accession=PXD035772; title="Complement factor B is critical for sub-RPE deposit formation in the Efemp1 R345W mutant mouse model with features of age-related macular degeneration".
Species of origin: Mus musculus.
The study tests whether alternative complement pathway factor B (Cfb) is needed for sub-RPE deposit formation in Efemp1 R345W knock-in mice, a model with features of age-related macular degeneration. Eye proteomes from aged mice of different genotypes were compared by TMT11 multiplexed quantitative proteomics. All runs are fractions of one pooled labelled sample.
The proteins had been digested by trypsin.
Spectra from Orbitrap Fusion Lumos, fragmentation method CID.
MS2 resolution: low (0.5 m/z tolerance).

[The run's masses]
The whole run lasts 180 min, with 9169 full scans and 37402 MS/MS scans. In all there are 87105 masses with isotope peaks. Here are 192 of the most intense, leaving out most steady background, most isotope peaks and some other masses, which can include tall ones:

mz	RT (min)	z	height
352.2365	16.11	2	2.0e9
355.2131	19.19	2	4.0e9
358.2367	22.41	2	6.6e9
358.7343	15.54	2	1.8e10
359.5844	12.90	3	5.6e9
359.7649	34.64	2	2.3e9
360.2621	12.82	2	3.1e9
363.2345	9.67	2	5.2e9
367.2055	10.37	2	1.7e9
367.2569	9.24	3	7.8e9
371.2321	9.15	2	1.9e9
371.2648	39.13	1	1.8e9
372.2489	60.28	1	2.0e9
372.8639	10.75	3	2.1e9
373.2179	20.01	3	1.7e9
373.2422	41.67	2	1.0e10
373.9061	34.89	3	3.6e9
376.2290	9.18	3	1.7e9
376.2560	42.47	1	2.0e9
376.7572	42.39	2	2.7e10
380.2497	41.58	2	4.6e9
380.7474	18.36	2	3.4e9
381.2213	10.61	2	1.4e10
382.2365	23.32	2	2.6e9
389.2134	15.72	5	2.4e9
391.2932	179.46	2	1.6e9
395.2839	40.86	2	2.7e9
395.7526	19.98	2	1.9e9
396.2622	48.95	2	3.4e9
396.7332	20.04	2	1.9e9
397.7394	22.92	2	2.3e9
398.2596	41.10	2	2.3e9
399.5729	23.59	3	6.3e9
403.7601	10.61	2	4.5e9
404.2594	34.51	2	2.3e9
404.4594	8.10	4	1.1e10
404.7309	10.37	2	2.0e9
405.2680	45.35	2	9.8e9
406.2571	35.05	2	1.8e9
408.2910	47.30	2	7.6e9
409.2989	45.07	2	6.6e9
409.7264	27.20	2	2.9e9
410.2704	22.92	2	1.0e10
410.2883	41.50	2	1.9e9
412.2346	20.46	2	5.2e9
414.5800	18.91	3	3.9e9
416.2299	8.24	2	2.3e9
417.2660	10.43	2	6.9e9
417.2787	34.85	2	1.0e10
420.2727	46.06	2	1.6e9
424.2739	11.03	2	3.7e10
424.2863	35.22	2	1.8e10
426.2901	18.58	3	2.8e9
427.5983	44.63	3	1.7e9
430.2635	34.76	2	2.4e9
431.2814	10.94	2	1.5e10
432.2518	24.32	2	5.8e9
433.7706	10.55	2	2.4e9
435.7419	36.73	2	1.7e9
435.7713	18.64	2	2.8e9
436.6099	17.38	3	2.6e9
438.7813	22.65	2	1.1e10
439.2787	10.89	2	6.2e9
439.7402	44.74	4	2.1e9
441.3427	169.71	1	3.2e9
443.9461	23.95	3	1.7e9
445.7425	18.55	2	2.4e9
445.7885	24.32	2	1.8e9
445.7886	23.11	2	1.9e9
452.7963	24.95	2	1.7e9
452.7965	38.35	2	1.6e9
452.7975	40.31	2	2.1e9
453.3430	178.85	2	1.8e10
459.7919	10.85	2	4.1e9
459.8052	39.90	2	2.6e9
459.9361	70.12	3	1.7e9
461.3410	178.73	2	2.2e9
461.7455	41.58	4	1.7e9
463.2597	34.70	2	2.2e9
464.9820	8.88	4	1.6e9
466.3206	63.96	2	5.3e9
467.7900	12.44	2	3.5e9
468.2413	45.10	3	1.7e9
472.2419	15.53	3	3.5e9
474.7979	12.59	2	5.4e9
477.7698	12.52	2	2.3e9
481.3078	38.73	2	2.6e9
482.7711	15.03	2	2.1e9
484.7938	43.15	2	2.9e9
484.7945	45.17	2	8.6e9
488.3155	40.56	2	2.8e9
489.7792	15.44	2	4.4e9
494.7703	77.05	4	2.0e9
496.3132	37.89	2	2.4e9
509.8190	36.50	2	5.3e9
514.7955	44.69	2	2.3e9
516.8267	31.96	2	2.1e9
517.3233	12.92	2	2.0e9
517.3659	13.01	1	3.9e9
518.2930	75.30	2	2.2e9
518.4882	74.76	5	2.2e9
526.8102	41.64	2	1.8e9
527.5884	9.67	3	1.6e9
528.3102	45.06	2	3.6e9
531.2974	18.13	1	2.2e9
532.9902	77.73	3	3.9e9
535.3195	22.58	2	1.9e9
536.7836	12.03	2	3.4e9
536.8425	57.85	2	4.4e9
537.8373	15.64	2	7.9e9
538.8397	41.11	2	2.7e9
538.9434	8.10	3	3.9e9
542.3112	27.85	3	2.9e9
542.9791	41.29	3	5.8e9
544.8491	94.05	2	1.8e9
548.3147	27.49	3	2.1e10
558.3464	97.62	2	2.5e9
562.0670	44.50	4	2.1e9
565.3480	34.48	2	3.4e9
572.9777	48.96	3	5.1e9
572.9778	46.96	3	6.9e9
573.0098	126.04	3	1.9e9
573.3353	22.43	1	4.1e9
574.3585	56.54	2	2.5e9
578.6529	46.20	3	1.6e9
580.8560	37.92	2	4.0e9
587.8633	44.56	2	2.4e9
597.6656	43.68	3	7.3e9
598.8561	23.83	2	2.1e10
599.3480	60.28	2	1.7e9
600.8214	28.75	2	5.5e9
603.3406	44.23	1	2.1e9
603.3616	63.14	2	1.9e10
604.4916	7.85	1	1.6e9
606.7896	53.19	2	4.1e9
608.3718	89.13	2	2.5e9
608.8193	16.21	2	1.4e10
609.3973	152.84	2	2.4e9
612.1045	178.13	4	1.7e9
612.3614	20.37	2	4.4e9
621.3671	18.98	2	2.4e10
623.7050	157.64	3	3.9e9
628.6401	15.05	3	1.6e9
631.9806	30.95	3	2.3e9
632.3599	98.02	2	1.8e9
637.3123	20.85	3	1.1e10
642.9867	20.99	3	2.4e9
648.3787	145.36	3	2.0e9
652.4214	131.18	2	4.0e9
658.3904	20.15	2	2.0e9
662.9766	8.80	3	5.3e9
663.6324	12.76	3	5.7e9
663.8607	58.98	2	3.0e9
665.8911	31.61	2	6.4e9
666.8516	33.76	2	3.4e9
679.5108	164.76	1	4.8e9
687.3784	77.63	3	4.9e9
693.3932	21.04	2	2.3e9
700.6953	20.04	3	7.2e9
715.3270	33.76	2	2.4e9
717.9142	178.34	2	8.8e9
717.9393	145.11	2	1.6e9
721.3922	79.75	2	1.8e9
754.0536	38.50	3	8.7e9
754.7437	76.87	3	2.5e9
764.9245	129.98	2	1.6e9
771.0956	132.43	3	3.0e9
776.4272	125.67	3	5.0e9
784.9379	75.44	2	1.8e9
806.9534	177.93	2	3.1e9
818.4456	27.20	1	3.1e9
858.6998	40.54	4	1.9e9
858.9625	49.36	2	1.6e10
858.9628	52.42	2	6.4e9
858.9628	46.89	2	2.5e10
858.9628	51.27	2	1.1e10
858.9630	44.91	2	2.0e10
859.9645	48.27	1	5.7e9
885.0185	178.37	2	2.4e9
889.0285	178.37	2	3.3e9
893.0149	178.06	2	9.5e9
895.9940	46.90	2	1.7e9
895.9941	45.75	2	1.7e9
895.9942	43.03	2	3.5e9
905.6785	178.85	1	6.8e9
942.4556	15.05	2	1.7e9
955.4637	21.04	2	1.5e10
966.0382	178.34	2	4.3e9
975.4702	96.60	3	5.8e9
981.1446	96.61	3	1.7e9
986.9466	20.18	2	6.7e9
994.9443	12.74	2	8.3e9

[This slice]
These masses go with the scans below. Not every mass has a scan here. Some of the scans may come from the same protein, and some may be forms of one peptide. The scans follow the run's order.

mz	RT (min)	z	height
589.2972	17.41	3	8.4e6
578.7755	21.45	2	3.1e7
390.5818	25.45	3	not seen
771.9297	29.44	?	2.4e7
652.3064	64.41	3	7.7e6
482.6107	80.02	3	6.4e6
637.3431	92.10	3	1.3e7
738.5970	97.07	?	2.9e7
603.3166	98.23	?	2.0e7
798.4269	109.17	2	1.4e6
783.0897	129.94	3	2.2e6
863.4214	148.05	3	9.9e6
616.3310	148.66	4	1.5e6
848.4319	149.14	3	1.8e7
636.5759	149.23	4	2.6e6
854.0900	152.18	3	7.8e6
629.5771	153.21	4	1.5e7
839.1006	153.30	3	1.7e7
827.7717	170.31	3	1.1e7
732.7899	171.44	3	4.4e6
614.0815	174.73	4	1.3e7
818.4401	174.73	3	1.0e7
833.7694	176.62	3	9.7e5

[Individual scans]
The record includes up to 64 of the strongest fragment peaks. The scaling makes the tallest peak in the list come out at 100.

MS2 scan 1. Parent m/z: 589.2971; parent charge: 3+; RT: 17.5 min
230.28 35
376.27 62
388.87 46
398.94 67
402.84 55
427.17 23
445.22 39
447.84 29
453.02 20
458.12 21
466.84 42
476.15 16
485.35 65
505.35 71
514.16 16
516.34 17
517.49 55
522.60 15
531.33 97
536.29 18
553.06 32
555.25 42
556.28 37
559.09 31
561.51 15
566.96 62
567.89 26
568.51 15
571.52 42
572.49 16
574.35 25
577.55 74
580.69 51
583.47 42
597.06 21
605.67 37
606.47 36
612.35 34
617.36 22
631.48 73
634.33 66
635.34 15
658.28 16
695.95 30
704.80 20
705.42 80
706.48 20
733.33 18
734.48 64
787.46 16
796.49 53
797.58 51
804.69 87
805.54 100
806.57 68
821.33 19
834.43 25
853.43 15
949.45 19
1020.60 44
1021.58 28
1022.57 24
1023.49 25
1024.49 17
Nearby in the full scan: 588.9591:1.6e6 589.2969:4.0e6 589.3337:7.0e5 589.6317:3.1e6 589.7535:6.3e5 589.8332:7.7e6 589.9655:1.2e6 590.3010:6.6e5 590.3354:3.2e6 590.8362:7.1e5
First choice: [+229.1629]-REC[+57.0215]EQEAEEK[+229.1629]
Estimated probability: 0.99
Source protein: Golgin subfamily A member 4 (Golga4, Q91VW5)
Explained peaks: 376.27 (y_1), 505.35 (y_2), 634.33 (y_3), 705.42 (y_4), 834.43 (y_5), 402.84 (b_4^2+), 466.84 (b_5^2+), 531.33 (b_6^2+), 566.96 (b_7^2+), 631.48 (b_8^2+), 695.95 (b_9^2+), 658.28 (b_3-NH3), 787.46 (b_4-NH3), 617.36 (y_3-NH3 or y_8-H2O^2+), 583.47 (p-H2O^3+), 635.34 (y_3 13C), 706.48 (y_4 13C)

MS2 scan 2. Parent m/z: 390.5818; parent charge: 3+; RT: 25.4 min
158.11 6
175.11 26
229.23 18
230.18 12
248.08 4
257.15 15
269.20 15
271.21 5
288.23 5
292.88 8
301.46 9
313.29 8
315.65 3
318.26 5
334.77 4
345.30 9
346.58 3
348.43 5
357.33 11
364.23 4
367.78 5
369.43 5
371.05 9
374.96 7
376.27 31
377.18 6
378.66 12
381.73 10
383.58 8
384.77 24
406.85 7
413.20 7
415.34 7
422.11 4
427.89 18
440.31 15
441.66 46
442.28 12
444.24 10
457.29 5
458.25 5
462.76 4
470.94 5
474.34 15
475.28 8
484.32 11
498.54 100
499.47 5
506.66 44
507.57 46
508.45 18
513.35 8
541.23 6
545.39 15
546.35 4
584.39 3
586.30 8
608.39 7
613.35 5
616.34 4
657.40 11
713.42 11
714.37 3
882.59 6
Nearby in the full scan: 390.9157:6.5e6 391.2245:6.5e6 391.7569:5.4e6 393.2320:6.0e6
First choice: [+229.1629]-ARPAASVLR
Estimated probability: 0.99
Source protein: LEM domain-containing protein 2 (Lemd2, Q6DVA0)
Explained peaks: 175.11 (y_1), 288.23 (y_2), 474.34 (y_4), 545.39 (y_5), 616.34 (y_6), 713.42 (y_7), 357.33 (y_7^2+), 457.29 (b_2), 313.29 (b_4^2+), 882.59 (b_7), 441.66 (b_7^2+), 498.54 (b_8^2+), 158.11 (y_1-NH3), 271.21 (y_2-NH3), 440.31 (b_2-NH3), 608.39 (b_4-NH3), 229.23 (b_2^2+ or y_4-NH3^2+), 384.77 (p-H2O^3+), 546.35 (y_5 13C), 714.37 (y_7 13C)

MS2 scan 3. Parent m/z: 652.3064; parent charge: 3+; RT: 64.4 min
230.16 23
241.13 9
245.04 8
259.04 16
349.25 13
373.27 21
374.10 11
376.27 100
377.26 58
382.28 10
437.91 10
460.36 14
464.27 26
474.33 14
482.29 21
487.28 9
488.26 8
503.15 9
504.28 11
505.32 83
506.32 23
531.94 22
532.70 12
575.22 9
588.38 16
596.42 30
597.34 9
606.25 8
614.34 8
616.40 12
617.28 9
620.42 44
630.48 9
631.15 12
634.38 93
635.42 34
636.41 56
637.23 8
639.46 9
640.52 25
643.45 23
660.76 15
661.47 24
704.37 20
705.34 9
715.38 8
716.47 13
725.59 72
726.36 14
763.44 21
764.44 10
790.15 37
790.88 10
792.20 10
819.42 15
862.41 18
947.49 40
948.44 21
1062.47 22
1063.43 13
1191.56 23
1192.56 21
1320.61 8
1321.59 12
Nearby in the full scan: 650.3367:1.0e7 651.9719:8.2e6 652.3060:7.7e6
First choice: [+229.1629]-MVDEDQDEEEEK[+229.1629] with an M+1 precursor
Estimated probability: 0.99
Source protein: Complexin-4 (Cplx4, Q80WM3)
Explained peaks: 376.27 (y_1), 505.32 (y_2), 634.38 (y_3), 763.44 (y_4), 382.28 (y_4^2+), 504.28 (y_6^2+), 460.36 (b_2), 575.22 (b_3), 704.37 (b_4), 819.42 (b_5), 947.49 (b_6), 474.33 (b_6^2+), 1062.47 (b_7), 531.94 (b_7^2+), 1191.56 (b_8), 596.42 (b_8^2+), 1320.61 (b_9), 660.76 (b_9^2+), 725.59 (b_10^2+), 790.15 (b_11^2+), 487.28 (y_2-H2O), 616.40 (y_3-H2O), 716.47 (b_10-H2O^2+), 506.32 (y_2 13C), 635.42 (y_3 13C), 705.34 (b_4 13C), 764.44 (y_4 13C), 948.44 (b_6 13C), 1063.43 (b_7 13C), 1192.56 (b_8 13C)

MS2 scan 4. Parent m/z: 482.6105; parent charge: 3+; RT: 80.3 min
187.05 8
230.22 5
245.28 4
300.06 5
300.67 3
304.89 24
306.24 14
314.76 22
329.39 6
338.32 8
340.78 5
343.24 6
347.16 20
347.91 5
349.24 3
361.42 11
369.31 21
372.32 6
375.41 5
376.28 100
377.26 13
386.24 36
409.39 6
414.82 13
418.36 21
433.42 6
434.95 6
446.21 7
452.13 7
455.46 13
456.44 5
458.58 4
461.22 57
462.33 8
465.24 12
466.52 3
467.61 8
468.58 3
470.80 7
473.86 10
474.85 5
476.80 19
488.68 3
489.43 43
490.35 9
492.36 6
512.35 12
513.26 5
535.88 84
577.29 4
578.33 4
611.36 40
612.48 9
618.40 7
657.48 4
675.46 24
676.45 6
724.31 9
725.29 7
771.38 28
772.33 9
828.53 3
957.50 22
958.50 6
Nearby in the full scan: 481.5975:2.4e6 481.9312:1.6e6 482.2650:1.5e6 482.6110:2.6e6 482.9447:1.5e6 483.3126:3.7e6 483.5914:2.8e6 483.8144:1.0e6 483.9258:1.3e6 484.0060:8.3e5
First choice: [+229.1629]-GPQVC[+57.0215]GELK[+229.1629]
Estimated probability: 0.99
Source protein: AHNAK nucleoprotein (Ahnak, E9Q616)
Explained peaks: 376.28 (y_1), 489.43 (y_2), 245.28 (y_2^2+), 618.40 (y_3), 675.46 (y_4), 338.32 (y_4^2+), 418.36 (y_5^2+), 467.61 (y_6^2+), 512.35 (b_3), 611.36 (b_4), 306.24 (b_4^2+), 771.38 (b_5), 386.24 (b_5^2+), 828.53 (b_6), 414.82 (b_6^2+), 957.50 (b_7), 535.88 (b_8^2+), 657.48 (y_4-H2O), 476.80 (p-H2O^3+), 377.26 (y_1 13C), 490.35 (y_2 13C), 513.26 (b_3 13C), 612.48 (b_4 13C), 676.45 (y_4 13C), 772.33 (b_5 13C), 958.50 (b_7 13C)

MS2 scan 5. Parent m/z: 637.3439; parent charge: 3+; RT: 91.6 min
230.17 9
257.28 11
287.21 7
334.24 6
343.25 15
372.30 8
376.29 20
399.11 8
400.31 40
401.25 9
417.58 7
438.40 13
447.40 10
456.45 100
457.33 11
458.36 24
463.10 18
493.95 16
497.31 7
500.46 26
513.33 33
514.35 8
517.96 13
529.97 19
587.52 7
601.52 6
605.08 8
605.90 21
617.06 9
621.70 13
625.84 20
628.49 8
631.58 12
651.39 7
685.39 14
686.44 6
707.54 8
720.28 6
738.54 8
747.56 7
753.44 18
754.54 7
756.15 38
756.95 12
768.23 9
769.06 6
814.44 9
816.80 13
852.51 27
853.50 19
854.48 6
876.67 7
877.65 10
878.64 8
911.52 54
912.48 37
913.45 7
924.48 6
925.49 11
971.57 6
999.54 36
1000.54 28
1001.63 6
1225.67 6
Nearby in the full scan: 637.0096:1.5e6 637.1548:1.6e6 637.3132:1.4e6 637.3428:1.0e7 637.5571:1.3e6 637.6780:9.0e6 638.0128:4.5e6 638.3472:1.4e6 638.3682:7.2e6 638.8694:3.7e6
First choice: [+229.1629]-GLPPGSNFPEGDHK[+229.1629]
Estimated probability: 0.99
Source protein: Sushi-repeat-containing protein SRPX (Srpx, Q9R0M3)
Explained peaks: 376.29 (y_1), 513.33 (y_2), 257.28 (y_2^2+), 628.49 (y_3), 685.39 (y_4), 343.25 (y_4^2+), 814.44 (y_5), 911.52 (y_6), 456.45 (y_6^2+), 529.97 (y_7^2+), 707.54 (y_11^2+), 756.15 (y_12^2+), 287.21 (b_1), 400.31 (b_2), 497.31 (b_3), 651.39 (b_5), 738.54 (b_6), 852.51 (b_7), 999.54 (b_8), 500.46 (b_8^2+), 1225.67 (b_10), 768.23 (b_13^2+), 372.30 (a_2), 631.58 (p-H2O^3+), 401.25 (b_2 13C), 514.35 (y_2 13C), 686.44 (y_4 13C), 912.48 (y_6 13C), 1000.54 (b_8 13C)

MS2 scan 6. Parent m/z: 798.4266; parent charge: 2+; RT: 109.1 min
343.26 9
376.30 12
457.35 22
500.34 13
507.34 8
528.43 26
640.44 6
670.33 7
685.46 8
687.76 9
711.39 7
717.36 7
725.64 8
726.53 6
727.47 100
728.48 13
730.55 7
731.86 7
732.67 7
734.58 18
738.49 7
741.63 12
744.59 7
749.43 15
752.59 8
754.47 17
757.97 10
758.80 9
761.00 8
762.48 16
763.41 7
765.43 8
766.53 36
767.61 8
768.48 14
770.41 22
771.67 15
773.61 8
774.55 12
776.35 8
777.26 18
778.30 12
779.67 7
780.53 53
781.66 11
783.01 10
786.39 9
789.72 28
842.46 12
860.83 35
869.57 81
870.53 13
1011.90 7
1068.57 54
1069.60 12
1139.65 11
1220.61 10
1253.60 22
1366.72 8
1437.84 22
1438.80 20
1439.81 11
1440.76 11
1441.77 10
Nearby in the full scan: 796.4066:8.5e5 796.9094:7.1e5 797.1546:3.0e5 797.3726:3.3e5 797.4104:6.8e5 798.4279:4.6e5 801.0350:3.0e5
First choice: [+229.1629]-LNAPEN[+0.9840]GYMK[+229.1629]
Estimated probability: 0.99
Source protein: Sushi-repeat-containing protein SRPX (Srpx, Q9R0M3)
Explained peaks: 376.30 (y_1), 507.34 (y_2), 670.33 (y_3), 727.47 (y_4), 842.46 (y_5), 1068.57 (y_7), 1139.65 (y_8), 1253.60 (y_9), 343.26 (b_1), 457.35 (b_2), 528.43 (b_3), 754.47 (b_5), 869.57 (b_6), 1220.61 (b_9), 500.34 (a_3), 789.72 (p-H2O^2+), 728.48 (y_4 13C), 870.53 (b_6 13C), 1069.60 (y_7 13C)

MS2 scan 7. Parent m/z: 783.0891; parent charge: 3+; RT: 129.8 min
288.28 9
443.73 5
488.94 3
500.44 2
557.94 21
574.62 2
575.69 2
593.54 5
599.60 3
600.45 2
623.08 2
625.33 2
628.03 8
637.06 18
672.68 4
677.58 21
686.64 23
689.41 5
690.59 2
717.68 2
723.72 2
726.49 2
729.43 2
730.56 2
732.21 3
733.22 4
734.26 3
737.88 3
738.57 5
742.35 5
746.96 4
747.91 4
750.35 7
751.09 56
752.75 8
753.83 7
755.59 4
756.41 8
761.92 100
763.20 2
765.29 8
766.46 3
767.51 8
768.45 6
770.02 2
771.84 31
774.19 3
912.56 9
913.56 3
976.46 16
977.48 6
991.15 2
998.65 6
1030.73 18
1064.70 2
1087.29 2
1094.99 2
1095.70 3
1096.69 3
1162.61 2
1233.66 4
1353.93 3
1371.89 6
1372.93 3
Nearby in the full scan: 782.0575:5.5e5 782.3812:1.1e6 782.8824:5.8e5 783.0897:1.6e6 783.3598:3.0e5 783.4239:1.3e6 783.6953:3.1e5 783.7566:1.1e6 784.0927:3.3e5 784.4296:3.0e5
First choice: [+229.1629]-LK[+229.1629]GEIDASVPEM[+15.9949]EADLR
Estimated probability: 0.99
Source protein: AHNAK nucleoprotein (Ahnak, E9Q616)
Explained peaks: 288.28 (y_2), 750.35 (y_6), 976.46 (y_8), 488.94 (y_8^2+), 1162.61 (y_10), 1233.66 (y_11), 557.94 (b_6^2+), 593.54 (b_7^2+), 637.06 (b_8^2+), 1371.89 (b_9), 686.64 (b_9^2+), 1030.73 (b_15^2+), 1087.29 (b_16^2+), 1353.93 (b_9-H2O), 677.58 (b_9-H2O^2+), 672.68 (a_2), 977.48 (y_8 13C), 1372.93 (b_9 13C)

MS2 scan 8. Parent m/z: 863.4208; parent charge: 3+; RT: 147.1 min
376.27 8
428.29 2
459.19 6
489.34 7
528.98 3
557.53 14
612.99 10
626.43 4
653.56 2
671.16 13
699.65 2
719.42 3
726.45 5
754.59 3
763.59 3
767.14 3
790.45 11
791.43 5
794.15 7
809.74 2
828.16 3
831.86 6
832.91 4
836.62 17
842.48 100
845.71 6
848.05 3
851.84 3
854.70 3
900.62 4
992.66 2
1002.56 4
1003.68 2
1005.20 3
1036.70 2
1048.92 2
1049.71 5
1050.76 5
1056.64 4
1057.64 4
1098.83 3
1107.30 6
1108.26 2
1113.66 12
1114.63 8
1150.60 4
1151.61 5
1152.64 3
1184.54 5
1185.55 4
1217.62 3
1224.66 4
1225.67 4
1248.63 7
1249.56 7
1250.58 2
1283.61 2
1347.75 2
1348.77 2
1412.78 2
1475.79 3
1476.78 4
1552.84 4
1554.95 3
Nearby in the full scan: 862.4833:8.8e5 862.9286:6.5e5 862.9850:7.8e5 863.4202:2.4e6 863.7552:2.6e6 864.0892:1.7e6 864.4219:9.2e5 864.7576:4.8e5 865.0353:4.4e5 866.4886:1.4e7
First choice: [+229.1629]-M[+15.9949]DINAPDMDVQGPDW[+31.9898]HLK[+229.1629]
Estimated probability: 0.85
Source protein: AHNAK nucleoprotein (Ahnak, E9Q616)
Explained peaks: 376.27 (y_1), 489.34 (y_2), 626.43 (y_3), 1056.64 (y_6), 1113.66 (y_7), 557.53 (y_7^2+), 671.16 (y_9^2+), 794.15 (y_11^2+), 992.66 (y_15^2+), 719.42 (b_4), 790.45 (b_5), 1002.56 (b_7), 1248.63 (b_9), 1347.75 (b_10), 1475.79 (b_11), 1224.66 (y_8-NH3), 842.48 (y_12-H2O^2+), 791.43 (b_5 13C), 1003.68 (b_7 13C), 1114.63 (y_7 13C), 1249.56 (b_9 13C), 1348.77 (b_10 13C), 1476.78 (b_11 13C)

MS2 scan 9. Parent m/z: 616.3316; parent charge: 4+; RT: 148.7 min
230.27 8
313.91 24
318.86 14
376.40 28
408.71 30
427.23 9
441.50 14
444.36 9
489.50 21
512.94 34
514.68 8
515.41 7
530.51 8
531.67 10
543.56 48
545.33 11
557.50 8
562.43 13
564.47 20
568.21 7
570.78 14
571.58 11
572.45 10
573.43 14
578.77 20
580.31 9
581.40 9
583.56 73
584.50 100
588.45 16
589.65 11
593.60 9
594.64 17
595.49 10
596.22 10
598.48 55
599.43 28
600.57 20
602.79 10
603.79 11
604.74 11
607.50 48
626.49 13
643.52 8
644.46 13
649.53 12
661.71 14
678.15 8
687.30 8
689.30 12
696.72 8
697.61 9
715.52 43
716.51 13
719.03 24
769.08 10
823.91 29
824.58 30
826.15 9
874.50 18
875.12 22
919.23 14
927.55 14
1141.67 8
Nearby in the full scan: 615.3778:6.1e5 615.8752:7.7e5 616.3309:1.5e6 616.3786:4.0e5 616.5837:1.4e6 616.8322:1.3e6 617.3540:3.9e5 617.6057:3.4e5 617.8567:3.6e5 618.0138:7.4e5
First choice: [+229.1629]-VDISAPDVDVHGPDW[+3.9949]HLK[+229.1629]
Estimated probability: 0.90
Source protein: AHNAK nucleoprotein (Ahnak, E9Q616)
Explained peaks: 376.40 (y_1), 489.50 (y_2), 626.49 (y_3), 543.56 (y_7^2+), 661.71 (y_9^2+), 441.50 (y_9^3+), 719.03 (y_10^2+), 512.94 (y_11^3+), 826.15 (y_12^2+), 874.50 (y_13^2+), 583.56 (y_13^3+), 444.36 (b_2), 557.50 (b_3), 644.46 (b_4), 715.52 (b_5), 927.55 (b_7), 1141.67 (b_9), 823.91 (b_14^2+), 919.23 (b_15^2+), 696.72 (b_17^3+), 562.43 (b_9-H2O^2+), 716.51 (b_5 13C)

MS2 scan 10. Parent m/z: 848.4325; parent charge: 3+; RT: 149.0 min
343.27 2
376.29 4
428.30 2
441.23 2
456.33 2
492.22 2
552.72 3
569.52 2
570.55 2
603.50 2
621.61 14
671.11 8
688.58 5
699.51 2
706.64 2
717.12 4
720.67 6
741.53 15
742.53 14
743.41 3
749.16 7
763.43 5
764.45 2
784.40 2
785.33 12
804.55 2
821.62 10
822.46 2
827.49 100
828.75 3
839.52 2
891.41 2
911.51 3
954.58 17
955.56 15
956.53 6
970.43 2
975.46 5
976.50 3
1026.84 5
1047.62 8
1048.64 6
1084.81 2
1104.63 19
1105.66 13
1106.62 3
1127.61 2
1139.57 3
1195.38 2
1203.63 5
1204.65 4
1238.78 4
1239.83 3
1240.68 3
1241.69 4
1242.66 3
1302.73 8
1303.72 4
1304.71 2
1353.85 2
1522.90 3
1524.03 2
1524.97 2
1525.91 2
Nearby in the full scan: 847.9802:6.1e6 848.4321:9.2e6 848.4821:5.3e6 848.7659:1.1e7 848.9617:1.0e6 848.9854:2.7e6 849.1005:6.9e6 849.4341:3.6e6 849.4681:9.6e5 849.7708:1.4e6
First choice: [+229.1629]-M[+15.9949]DISAPDVEVHGPEW[+31.9898]NLK[+229.1629]
Estimated probability: 0.90
Source protein: AHNAK nucleoprotein (Ahnak, E9Q616)
Explained peaks: 376.29 (y_1), 603.50 (y_3), 821.62 (y_4), 1047.62 (y_6), 1104.63 (y_7), 1241.69 (y_8), 621.61 (y_8^2+), 671.11 (y_9^2+), 785.33 (y_11^2+), 1026.84 (y_16^2+), 492.22 (b_2), 763.43 (b_5), 975.46 (b_7), 1203.63 (b_9), 1302.73 (b_10), 749.16 (b_12^2+), 764.45 (b_5 13C), 822.46 (y_4 13C), 976.50 (b_7 13C), 1048.64 (y_6 13C), 1105.66 (y_7 13C), 1204.65 (b_9 13C), 1242.66 (y_8 13C), 1303.72 (b_10 13C)

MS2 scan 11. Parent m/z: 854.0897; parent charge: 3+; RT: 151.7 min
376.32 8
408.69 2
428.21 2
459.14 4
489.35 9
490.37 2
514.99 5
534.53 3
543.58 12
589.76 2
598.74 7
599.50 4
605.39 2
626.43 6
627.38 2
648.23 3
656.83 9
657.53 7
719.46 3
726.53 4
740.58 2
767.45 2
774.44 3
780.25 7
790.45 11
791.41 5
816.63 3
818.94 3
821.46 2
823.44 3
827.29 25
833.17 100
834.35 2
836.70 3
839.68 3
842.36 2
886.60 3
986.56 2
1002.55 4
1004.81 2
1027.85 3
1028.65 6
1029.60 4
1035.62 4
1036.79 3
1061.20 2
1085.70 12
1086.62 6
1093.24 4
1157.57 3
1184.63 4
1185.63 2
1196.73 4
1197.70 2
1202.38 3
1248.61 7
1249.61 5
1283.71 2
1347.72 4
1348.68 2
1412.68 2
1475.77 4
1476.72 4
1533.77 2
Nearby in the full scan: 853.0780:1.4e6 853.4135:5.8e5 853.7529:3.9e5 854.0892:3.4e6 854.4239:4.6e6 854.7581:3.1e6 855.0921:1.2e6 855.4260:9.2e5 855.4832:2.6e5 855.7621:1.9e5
Compared with scan 8, this peptide measures about 27.99 Da lighter. The peaks in common include scan 8's b_5, b_7, b_9, b_10, b_11, y_1, y_2 and y_3. Moved by the same mass, divided by the ion's charge: that scan's y_6 to 1028.65, y_7 to 1085.70, y_7^2+ to 543.58, y_9^2+ to 656.83.
First choice: [+229.1629]-M[+15.9949]DINAPDMDVQGPDW[+3.9949]HLK[+229.1629]
Estimated probability: 0.80
Other possibilities: [+229.1629]-MDINAP[+15.9949]DMDVQGPDW[+3.9949]HLK[+229.1629] (0.10)
Source protein: AHNAK nucleoprotein (Ahnak, E9Q616)
Explained peaks for the leading candidate: 376.32 (y_1), 489.35 (y_2), 626.43 (y_3), 816.63 (y_4), 1028.65 (y_6), 1085.70 (y_7), 543.58 (y_7^2+), 656.83 (y_9^2+), 605.39 (b_3), 719.46 (b_4), 790.45 (b_5), 1002.55 (b_7), 1248.61 (b_9), 1347.72 (b_10), 1475.77 (b_11), 1196.73 (y_8-NH3), 490.37 (y_2 13C), 627.38 (y_3 13C), 791.41 (b_5 13C), 1029.60 (y_6 13C), 1086.62 (y_7 13C), 1197.70 (y_8-NH3 13C), 1249.61 (b_9 13C), 1348.68 (b_10 13C), 1476.72 (b_11 13C)

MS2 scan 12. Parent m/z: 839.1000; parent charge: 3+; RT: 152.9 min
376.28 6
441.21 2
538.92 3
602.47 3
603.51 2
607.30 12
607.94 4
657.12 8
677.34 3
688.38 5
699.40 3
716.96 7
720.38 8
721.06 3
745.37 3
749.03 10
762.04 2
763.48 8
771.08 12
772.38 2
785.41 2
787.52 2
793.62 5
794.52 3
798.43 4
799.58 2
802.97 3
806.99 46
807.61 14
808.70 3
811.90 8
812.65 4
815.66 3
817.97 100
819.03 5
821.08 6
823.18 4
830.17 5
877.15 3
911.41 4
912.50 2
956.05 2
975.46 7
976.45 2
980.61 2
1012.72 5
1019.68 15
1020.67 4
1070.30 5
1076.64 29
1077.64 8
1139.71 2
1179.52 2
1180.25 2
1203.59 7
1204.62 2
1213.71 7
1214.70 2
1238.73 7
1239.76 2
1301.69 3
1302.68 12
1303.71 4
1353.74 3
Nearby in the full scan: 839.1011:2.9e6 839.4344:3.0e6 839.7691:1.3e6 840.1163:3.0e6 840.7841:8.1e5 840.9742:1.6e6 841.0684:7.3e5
Against scan 10, the neutral mass is about 28.00 Da lighter. The peaks in common include that scan's b_5, b_7, b_9, b_10, b_12^2+ and y_1. Moved by the same mass, divided by the ion's charge: that scan's y_4 to 793.62, y_6 to 1019.68, y_7 to 1076.64, y_8 to 1213.71, y_8^2+ to 607.30.
First choice: [+229.1629]-M[+15.9949]DISAPDVEVHGPEW[+3.9949]NLK[+229.1629]
Estimated probability: 0.90
Source protein: AHNAK nucleoprotein (Ahnak, E9Q616)
Explained peaks: 376.28 (y_1), 793.62 (y_4), 1019.68 (y_6), 1076.64 (y_7), 1213.71 (y_8), 607.30 (y_8^2+), 657.12 (y_9^2+), 771.08 (y_11^2+), 877.15 (y_13^2+), 1012.72 (y_16^2+), 763.48 (b_5), 975.46 (b_7), 1203.59 (b_9), 602.47 (b_9^2+), 1302.68 (b_10), 720.38 (b_11^2+), 749.03 (b_12^2+), 745.37 (b_5-H2O), 794.52 (y_4 13C), 976.45 (b_7 13C), 1020.67 (y_6 13C), 1077.64 (y_7 13C), 1204.62 (b_9 13C), 1214.70 (y_8 13C), 1303.71 (b_10 13C)

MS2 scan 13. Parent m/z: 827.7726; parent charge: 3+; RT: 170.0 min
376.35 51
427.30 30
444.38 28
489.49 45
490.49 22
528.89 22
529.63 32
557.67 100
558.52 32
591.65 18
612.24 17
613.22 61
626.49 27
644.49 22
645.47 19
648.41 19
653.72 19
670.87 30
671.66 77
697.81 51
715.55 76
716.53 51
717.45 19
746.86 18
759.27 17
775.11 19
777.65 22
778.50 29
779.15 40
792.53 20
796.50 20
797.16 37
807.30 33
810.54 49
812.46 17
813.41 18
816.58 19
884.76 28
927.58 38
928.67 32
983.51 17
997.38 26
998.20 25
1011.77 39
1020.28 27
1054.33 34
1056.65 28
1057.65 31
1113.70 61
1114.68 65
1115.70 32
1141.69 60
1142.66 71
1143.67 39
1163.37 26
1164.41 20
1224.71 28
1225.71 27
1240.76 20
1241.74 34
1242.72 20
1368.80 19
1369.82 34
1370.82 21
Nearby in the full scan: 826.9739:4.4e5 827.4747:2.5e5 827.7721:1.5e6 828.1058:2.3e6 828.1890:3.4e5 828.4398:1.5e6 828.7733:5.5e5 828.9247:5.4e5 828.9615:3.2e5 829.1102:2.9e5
First choice: [+229.1629]-VDISAPDVDVQGPDW[+31.9898]HLK[+229.1629]
Estimated probability: 0.80
Source protein: AHNAK nucleoprotein (Ahnak, E9Q616), if the peptide is right
Explained peaks: 376.35 (y_1), 489.49 (y_2), 626.49 (y_3), 1056.65 (y_6), 528.89 (y_6^2+), 1113.70 (y_7), 1241.74 (y_8), 670.87 (y_9^2+), 444.38 (b_2), 644.49 (b_4), 715.55 (b_5), 812.46 (b_6), 927.58 (b_7), 1141.69 (b_9), 1240.76 (b_10), 1368.80 (b_11), 997.38 (b_16^2+), 1224.71 (y_8-NH3), 810.54 (b_14-H2O^2+), 557.67 (y_12^3+ or y_7^2+), 1225.71 (y_8-NH3 13C), 1242.72 (y_8 13C)

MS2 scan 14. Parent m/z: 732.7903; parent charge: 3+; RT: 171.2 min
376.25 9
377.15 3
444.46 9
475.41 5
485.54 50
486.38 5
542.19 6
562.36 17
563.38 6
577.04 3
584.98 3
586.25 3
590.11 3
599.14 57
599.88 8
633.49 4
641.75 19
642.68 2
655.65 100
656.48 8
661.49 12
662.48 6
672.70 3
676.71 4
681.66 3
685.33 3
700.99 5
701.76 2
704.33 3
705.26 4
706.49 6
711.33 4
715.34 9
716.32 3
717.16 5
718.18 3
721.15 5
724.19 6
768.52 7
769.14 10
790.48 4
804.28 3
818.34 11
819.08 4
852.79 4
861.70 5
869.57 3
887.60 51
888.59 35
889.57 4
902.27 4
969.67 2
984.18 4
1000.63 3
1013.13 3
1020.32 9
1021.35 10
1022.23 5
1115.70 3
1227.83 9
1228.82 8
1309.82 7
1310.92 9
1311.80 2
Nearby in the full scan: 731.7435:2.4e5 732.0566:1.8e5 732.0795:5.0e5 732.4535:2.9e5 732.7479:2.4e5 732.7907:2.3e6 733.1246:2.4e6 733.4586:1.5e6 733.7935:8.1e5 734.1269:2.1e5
First choice: [+229.1629]-LK[+229.1629]GPDINLPEVSVK[+229.1629]
Estimated probability: 0.99
Source protein: AHNAK nucleoprotein (Ahnak, E9Q616)
Explained peaks: 376.25 (y_1), 475.41 (y_2), 562.36 (y_3), 661.49 (y_4), 790.48 (y_5), 887.60 (y_6), 444.46 (y_6^2+), 1000.63 (y_7), 1227.83 (y_9), 969.67 (b_5), 485.54 (b_5^2+), 599.14 (b_7^2+), 1309.82 (b_8), 655.65 (b_8^2+), 768.52 (b_10^2+), 818.34 (b_11^2+), 861.70 (b_12^2+), 869.57 (y_6-H2O), 377.15 (y_1 13C), 563.38 (y_3 13C), 662.48 (y_4 13C), 888.59 (y_6 13C), 1228.82 (y_9 13C)

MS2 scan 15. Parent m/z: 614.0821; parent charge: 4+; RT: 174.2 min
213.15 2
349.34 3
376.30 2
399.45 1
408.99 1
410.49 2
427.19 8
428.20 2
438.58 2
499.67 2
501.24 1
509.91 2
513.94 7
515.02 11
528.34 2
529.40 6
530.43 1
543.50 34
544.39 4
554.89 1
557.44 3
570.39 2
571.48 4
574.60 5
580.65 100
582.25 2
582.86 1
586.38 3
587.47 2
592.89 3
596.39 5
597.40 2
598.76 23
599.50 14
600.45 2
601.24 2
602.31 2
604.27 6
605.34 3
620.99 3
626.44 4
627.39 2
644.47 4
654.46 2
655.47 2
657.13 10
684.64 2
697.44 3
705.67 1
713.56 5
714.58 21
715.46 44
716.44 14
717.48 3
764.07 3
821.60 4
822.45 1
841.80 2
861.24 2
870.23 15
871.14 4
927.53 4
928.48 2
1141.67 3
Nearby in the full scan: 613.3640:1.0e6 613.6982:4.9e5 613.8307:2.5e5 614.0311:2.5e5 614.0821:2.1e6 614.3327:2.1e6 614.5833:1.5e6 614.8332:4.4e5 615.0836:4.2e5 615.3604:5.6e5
First choice: [+229.1629]-VDISAPDVDVQGPDW[+3.9949]HLK[+229.1629]
Estimated probability: 0.85
Source protein: AHNAK nucleoprotein (Ahnak, E9Q616)
Explained peaks: 515.02 (y_6^2+), 543.50 (y_7^2+), 657.13 (y_9^2+), 714.58 (y_10^2+), 764.07 (y_11^2+), 821.60 (y_12^2+), 870.23 (y_13^2+), 580.65 (y_13^3+), 557.44 (b_3), 644.47 (b_4), 715.46 (b_5), 927.53 (b_7), 1141.67 (b_9), 571.48 (b_9^2+), 620.99 (b_10^2+), 713.56 (b_12^2+), 697.44 (b_5-H2O), 529.40 (a_3), 716.44 (b_5 13C), 928.48 (b_7 13C)

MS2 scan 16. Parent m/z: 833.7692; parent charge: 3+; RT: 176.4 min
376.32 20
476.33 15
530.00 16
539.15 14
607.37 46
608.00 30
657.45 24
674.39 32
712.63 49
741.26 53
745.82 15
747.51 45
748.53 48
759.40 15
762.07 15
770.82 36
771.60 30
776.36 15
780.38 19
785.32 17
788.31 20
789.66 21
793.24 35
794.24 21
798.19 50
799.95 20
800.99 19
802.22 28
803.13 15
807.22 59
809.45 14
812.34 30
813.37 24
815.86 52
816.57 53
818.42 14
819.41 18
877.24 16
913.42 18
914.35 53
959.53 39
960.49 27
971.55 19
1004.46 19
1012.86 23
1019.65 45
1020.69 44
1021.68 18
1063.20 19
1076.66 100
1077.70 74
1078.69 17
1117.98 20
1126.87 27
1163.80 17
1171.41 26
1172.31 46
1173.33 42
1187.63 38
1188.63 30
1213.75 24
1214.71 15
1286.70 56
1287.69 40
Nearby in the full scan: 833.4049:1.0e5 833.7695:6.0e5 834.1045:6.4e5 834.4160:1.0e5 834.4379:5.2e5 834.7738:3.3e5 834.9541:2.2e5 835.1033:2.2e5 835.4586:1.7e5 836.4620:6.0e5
Relative to scan 12, the neutral mass is about 15.99 Da lighter. The peaks in common include that scan's y_1, y_6, y_7, y_8, y_8^2+, y_11^2+, y_13^2+ and y_16^2+. Shifted by that mass, divided by the ion's charge: scan 12's b_5 to 747.51, b_7 to 959.53, b_9 to 1187.63, b_10 to 1286.70, b_11^2+ to 712.63.
First choice: [+229.1629]-MDISAPDVEVHGPEW[+3.9949]NLK[+229.1629]
Estimated probability: 0.85
Source protein: AHNAK nucleoprotein (Ahnak, E9Q616)
Explained peaks: 376.32 (y_1), 1019.65 (y_6), 1076.66 (y_7), 539.15 (y_7^2+), 1213.75 (y_8), 607.37 (y_8^2+), 770.82 (y_11^2+), 877.24 (y_13^2+), 1012.86 (y_16^2+), 476.33 (b_2), 747.51 (b_5), 959.53 (b_7), 1187.63 (b_9), 1286.70 (b_10), 712.63 (b_11^2+), 741.26 (b_12^2+), 789.66 (b_13^2+), 762.07 (y_11-H2O^2+), 960.49 (b_7 13C), 1077.70 (y_7 13C), 1188.63 (b_9 13C), 1214.71 (y_8 13C), 1287.69 (b_10 13C)

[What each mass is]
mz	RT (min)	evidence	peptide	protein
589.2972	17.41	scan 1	[+229.1629]-REC[+57.0215]EQEAEEK[+229.1629]	Golga4
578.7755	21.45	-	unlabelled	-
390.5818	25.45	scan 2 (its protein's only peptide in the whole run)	[+229.1629]-ARPAASVLR	Lemd2 (rests on one peptide)
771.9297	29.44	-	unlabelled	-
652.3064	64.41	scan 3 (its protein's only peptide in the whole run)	[+229.1629]-MVDEDQDEEEEK[+229.1629] with an M+1 precursor	Cplx4 (rests on one peptide)
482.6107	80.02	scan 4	[+229.1629]-GPQVC[+57.0215]GELK[+229.1629]	Ahnak
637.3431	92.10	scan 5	[+229.1629]-GLPPGSNFPEGDHK[+229.1629]	Srpx
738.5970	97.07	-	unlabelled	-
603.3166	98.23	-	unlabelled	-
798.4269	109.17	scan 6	[+229.1629]-LNAPEN[+0.9840]GYMK[+229.1629]	Srpx
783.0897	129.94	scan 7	[+229.1629]-LK[+229.1629]GEIDASVPEM[+15.9949]EADLR	Ahnak
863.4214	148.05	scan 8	[+229.1629]-M[+15.9949]DINAPDMDVQGPDW[+31.9898]HLK[+229.1629]	Ahnak
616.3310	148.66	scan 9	[+229.1629]-VDISAPDVDVHGPDW[+3.9949]HLK[+229.1629]	Ahnak
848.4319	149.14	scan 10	[+229.1629]-M[+15.9949]DISAPDVEVHGPEW[+31.9898]NLK[+229.1629]	Ahnak
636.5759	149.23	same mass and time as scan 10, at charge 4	[+229.1629]-M[+15.9949]DISAPDVEVHGPEW[+31.9898]NLK[+229.1629]	Ahnak
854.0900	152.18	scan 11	[+229.1629]-M[+15.9949]DINAPDMDVQGPDW[+3.9949]HLK[+229.1629] (site uncertain)	Ahnak
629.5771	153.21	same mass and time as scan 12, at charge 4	[+229.1629]-M[+15.9949]DISAPDVEVHGPEW[+3.9949]NLK[+229.1629]	Ahnak
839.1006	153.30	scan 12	[+229.1629]-M[+15.9949]DISAPDVEVHGPEW[+3.9949]NLK[+229.1629]	Ahnak
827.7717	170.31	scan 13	[+229.1629]-VDISAPDVDVQGPDW[+31.9898]HLK[+229.1629] (uncertain)	Ahnak, if the peptide is right
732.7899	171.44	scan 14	[+229.1629]-LK[+229.1629]GPDINLPEVSVK[+229.1629]	Ahnak
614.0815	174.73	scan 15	[+229.1629]-VDISAPDVDVQGPDW[+3.9949]HLK[+229.1629]	Ahnak
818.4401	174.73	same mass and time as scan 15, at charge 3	[+229.1629]-VDISAPDVDVQGPDW[+3.9949]HLK[+229.1629]	Ahnak
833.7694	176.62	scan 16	[+229.1629]-MDISAPDVEVHGPEW[+3.9949]NLK[+229.1629]	Ahnak

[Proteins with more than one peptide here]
- Scans 4, 7, 8, 9, 10, 11, 12, 14, 15 and 16: 7 peptides of AHNAK nucleoprotein (Ahnak, E9Q616). These scans cover residues 616-633, 681-694, 1235-1252, 1359-1376, 1907-1923, 4412-4429 and 5206-5214 of its 5656 residues. Scan 13 may belong here too.
- Scans 5 and 6: 2 peptides of Sushi-repeat-containing protein SRPX (Srpx, Q9R0M3). These scans cover residues 223-236 and 265-274 of its 464 residues.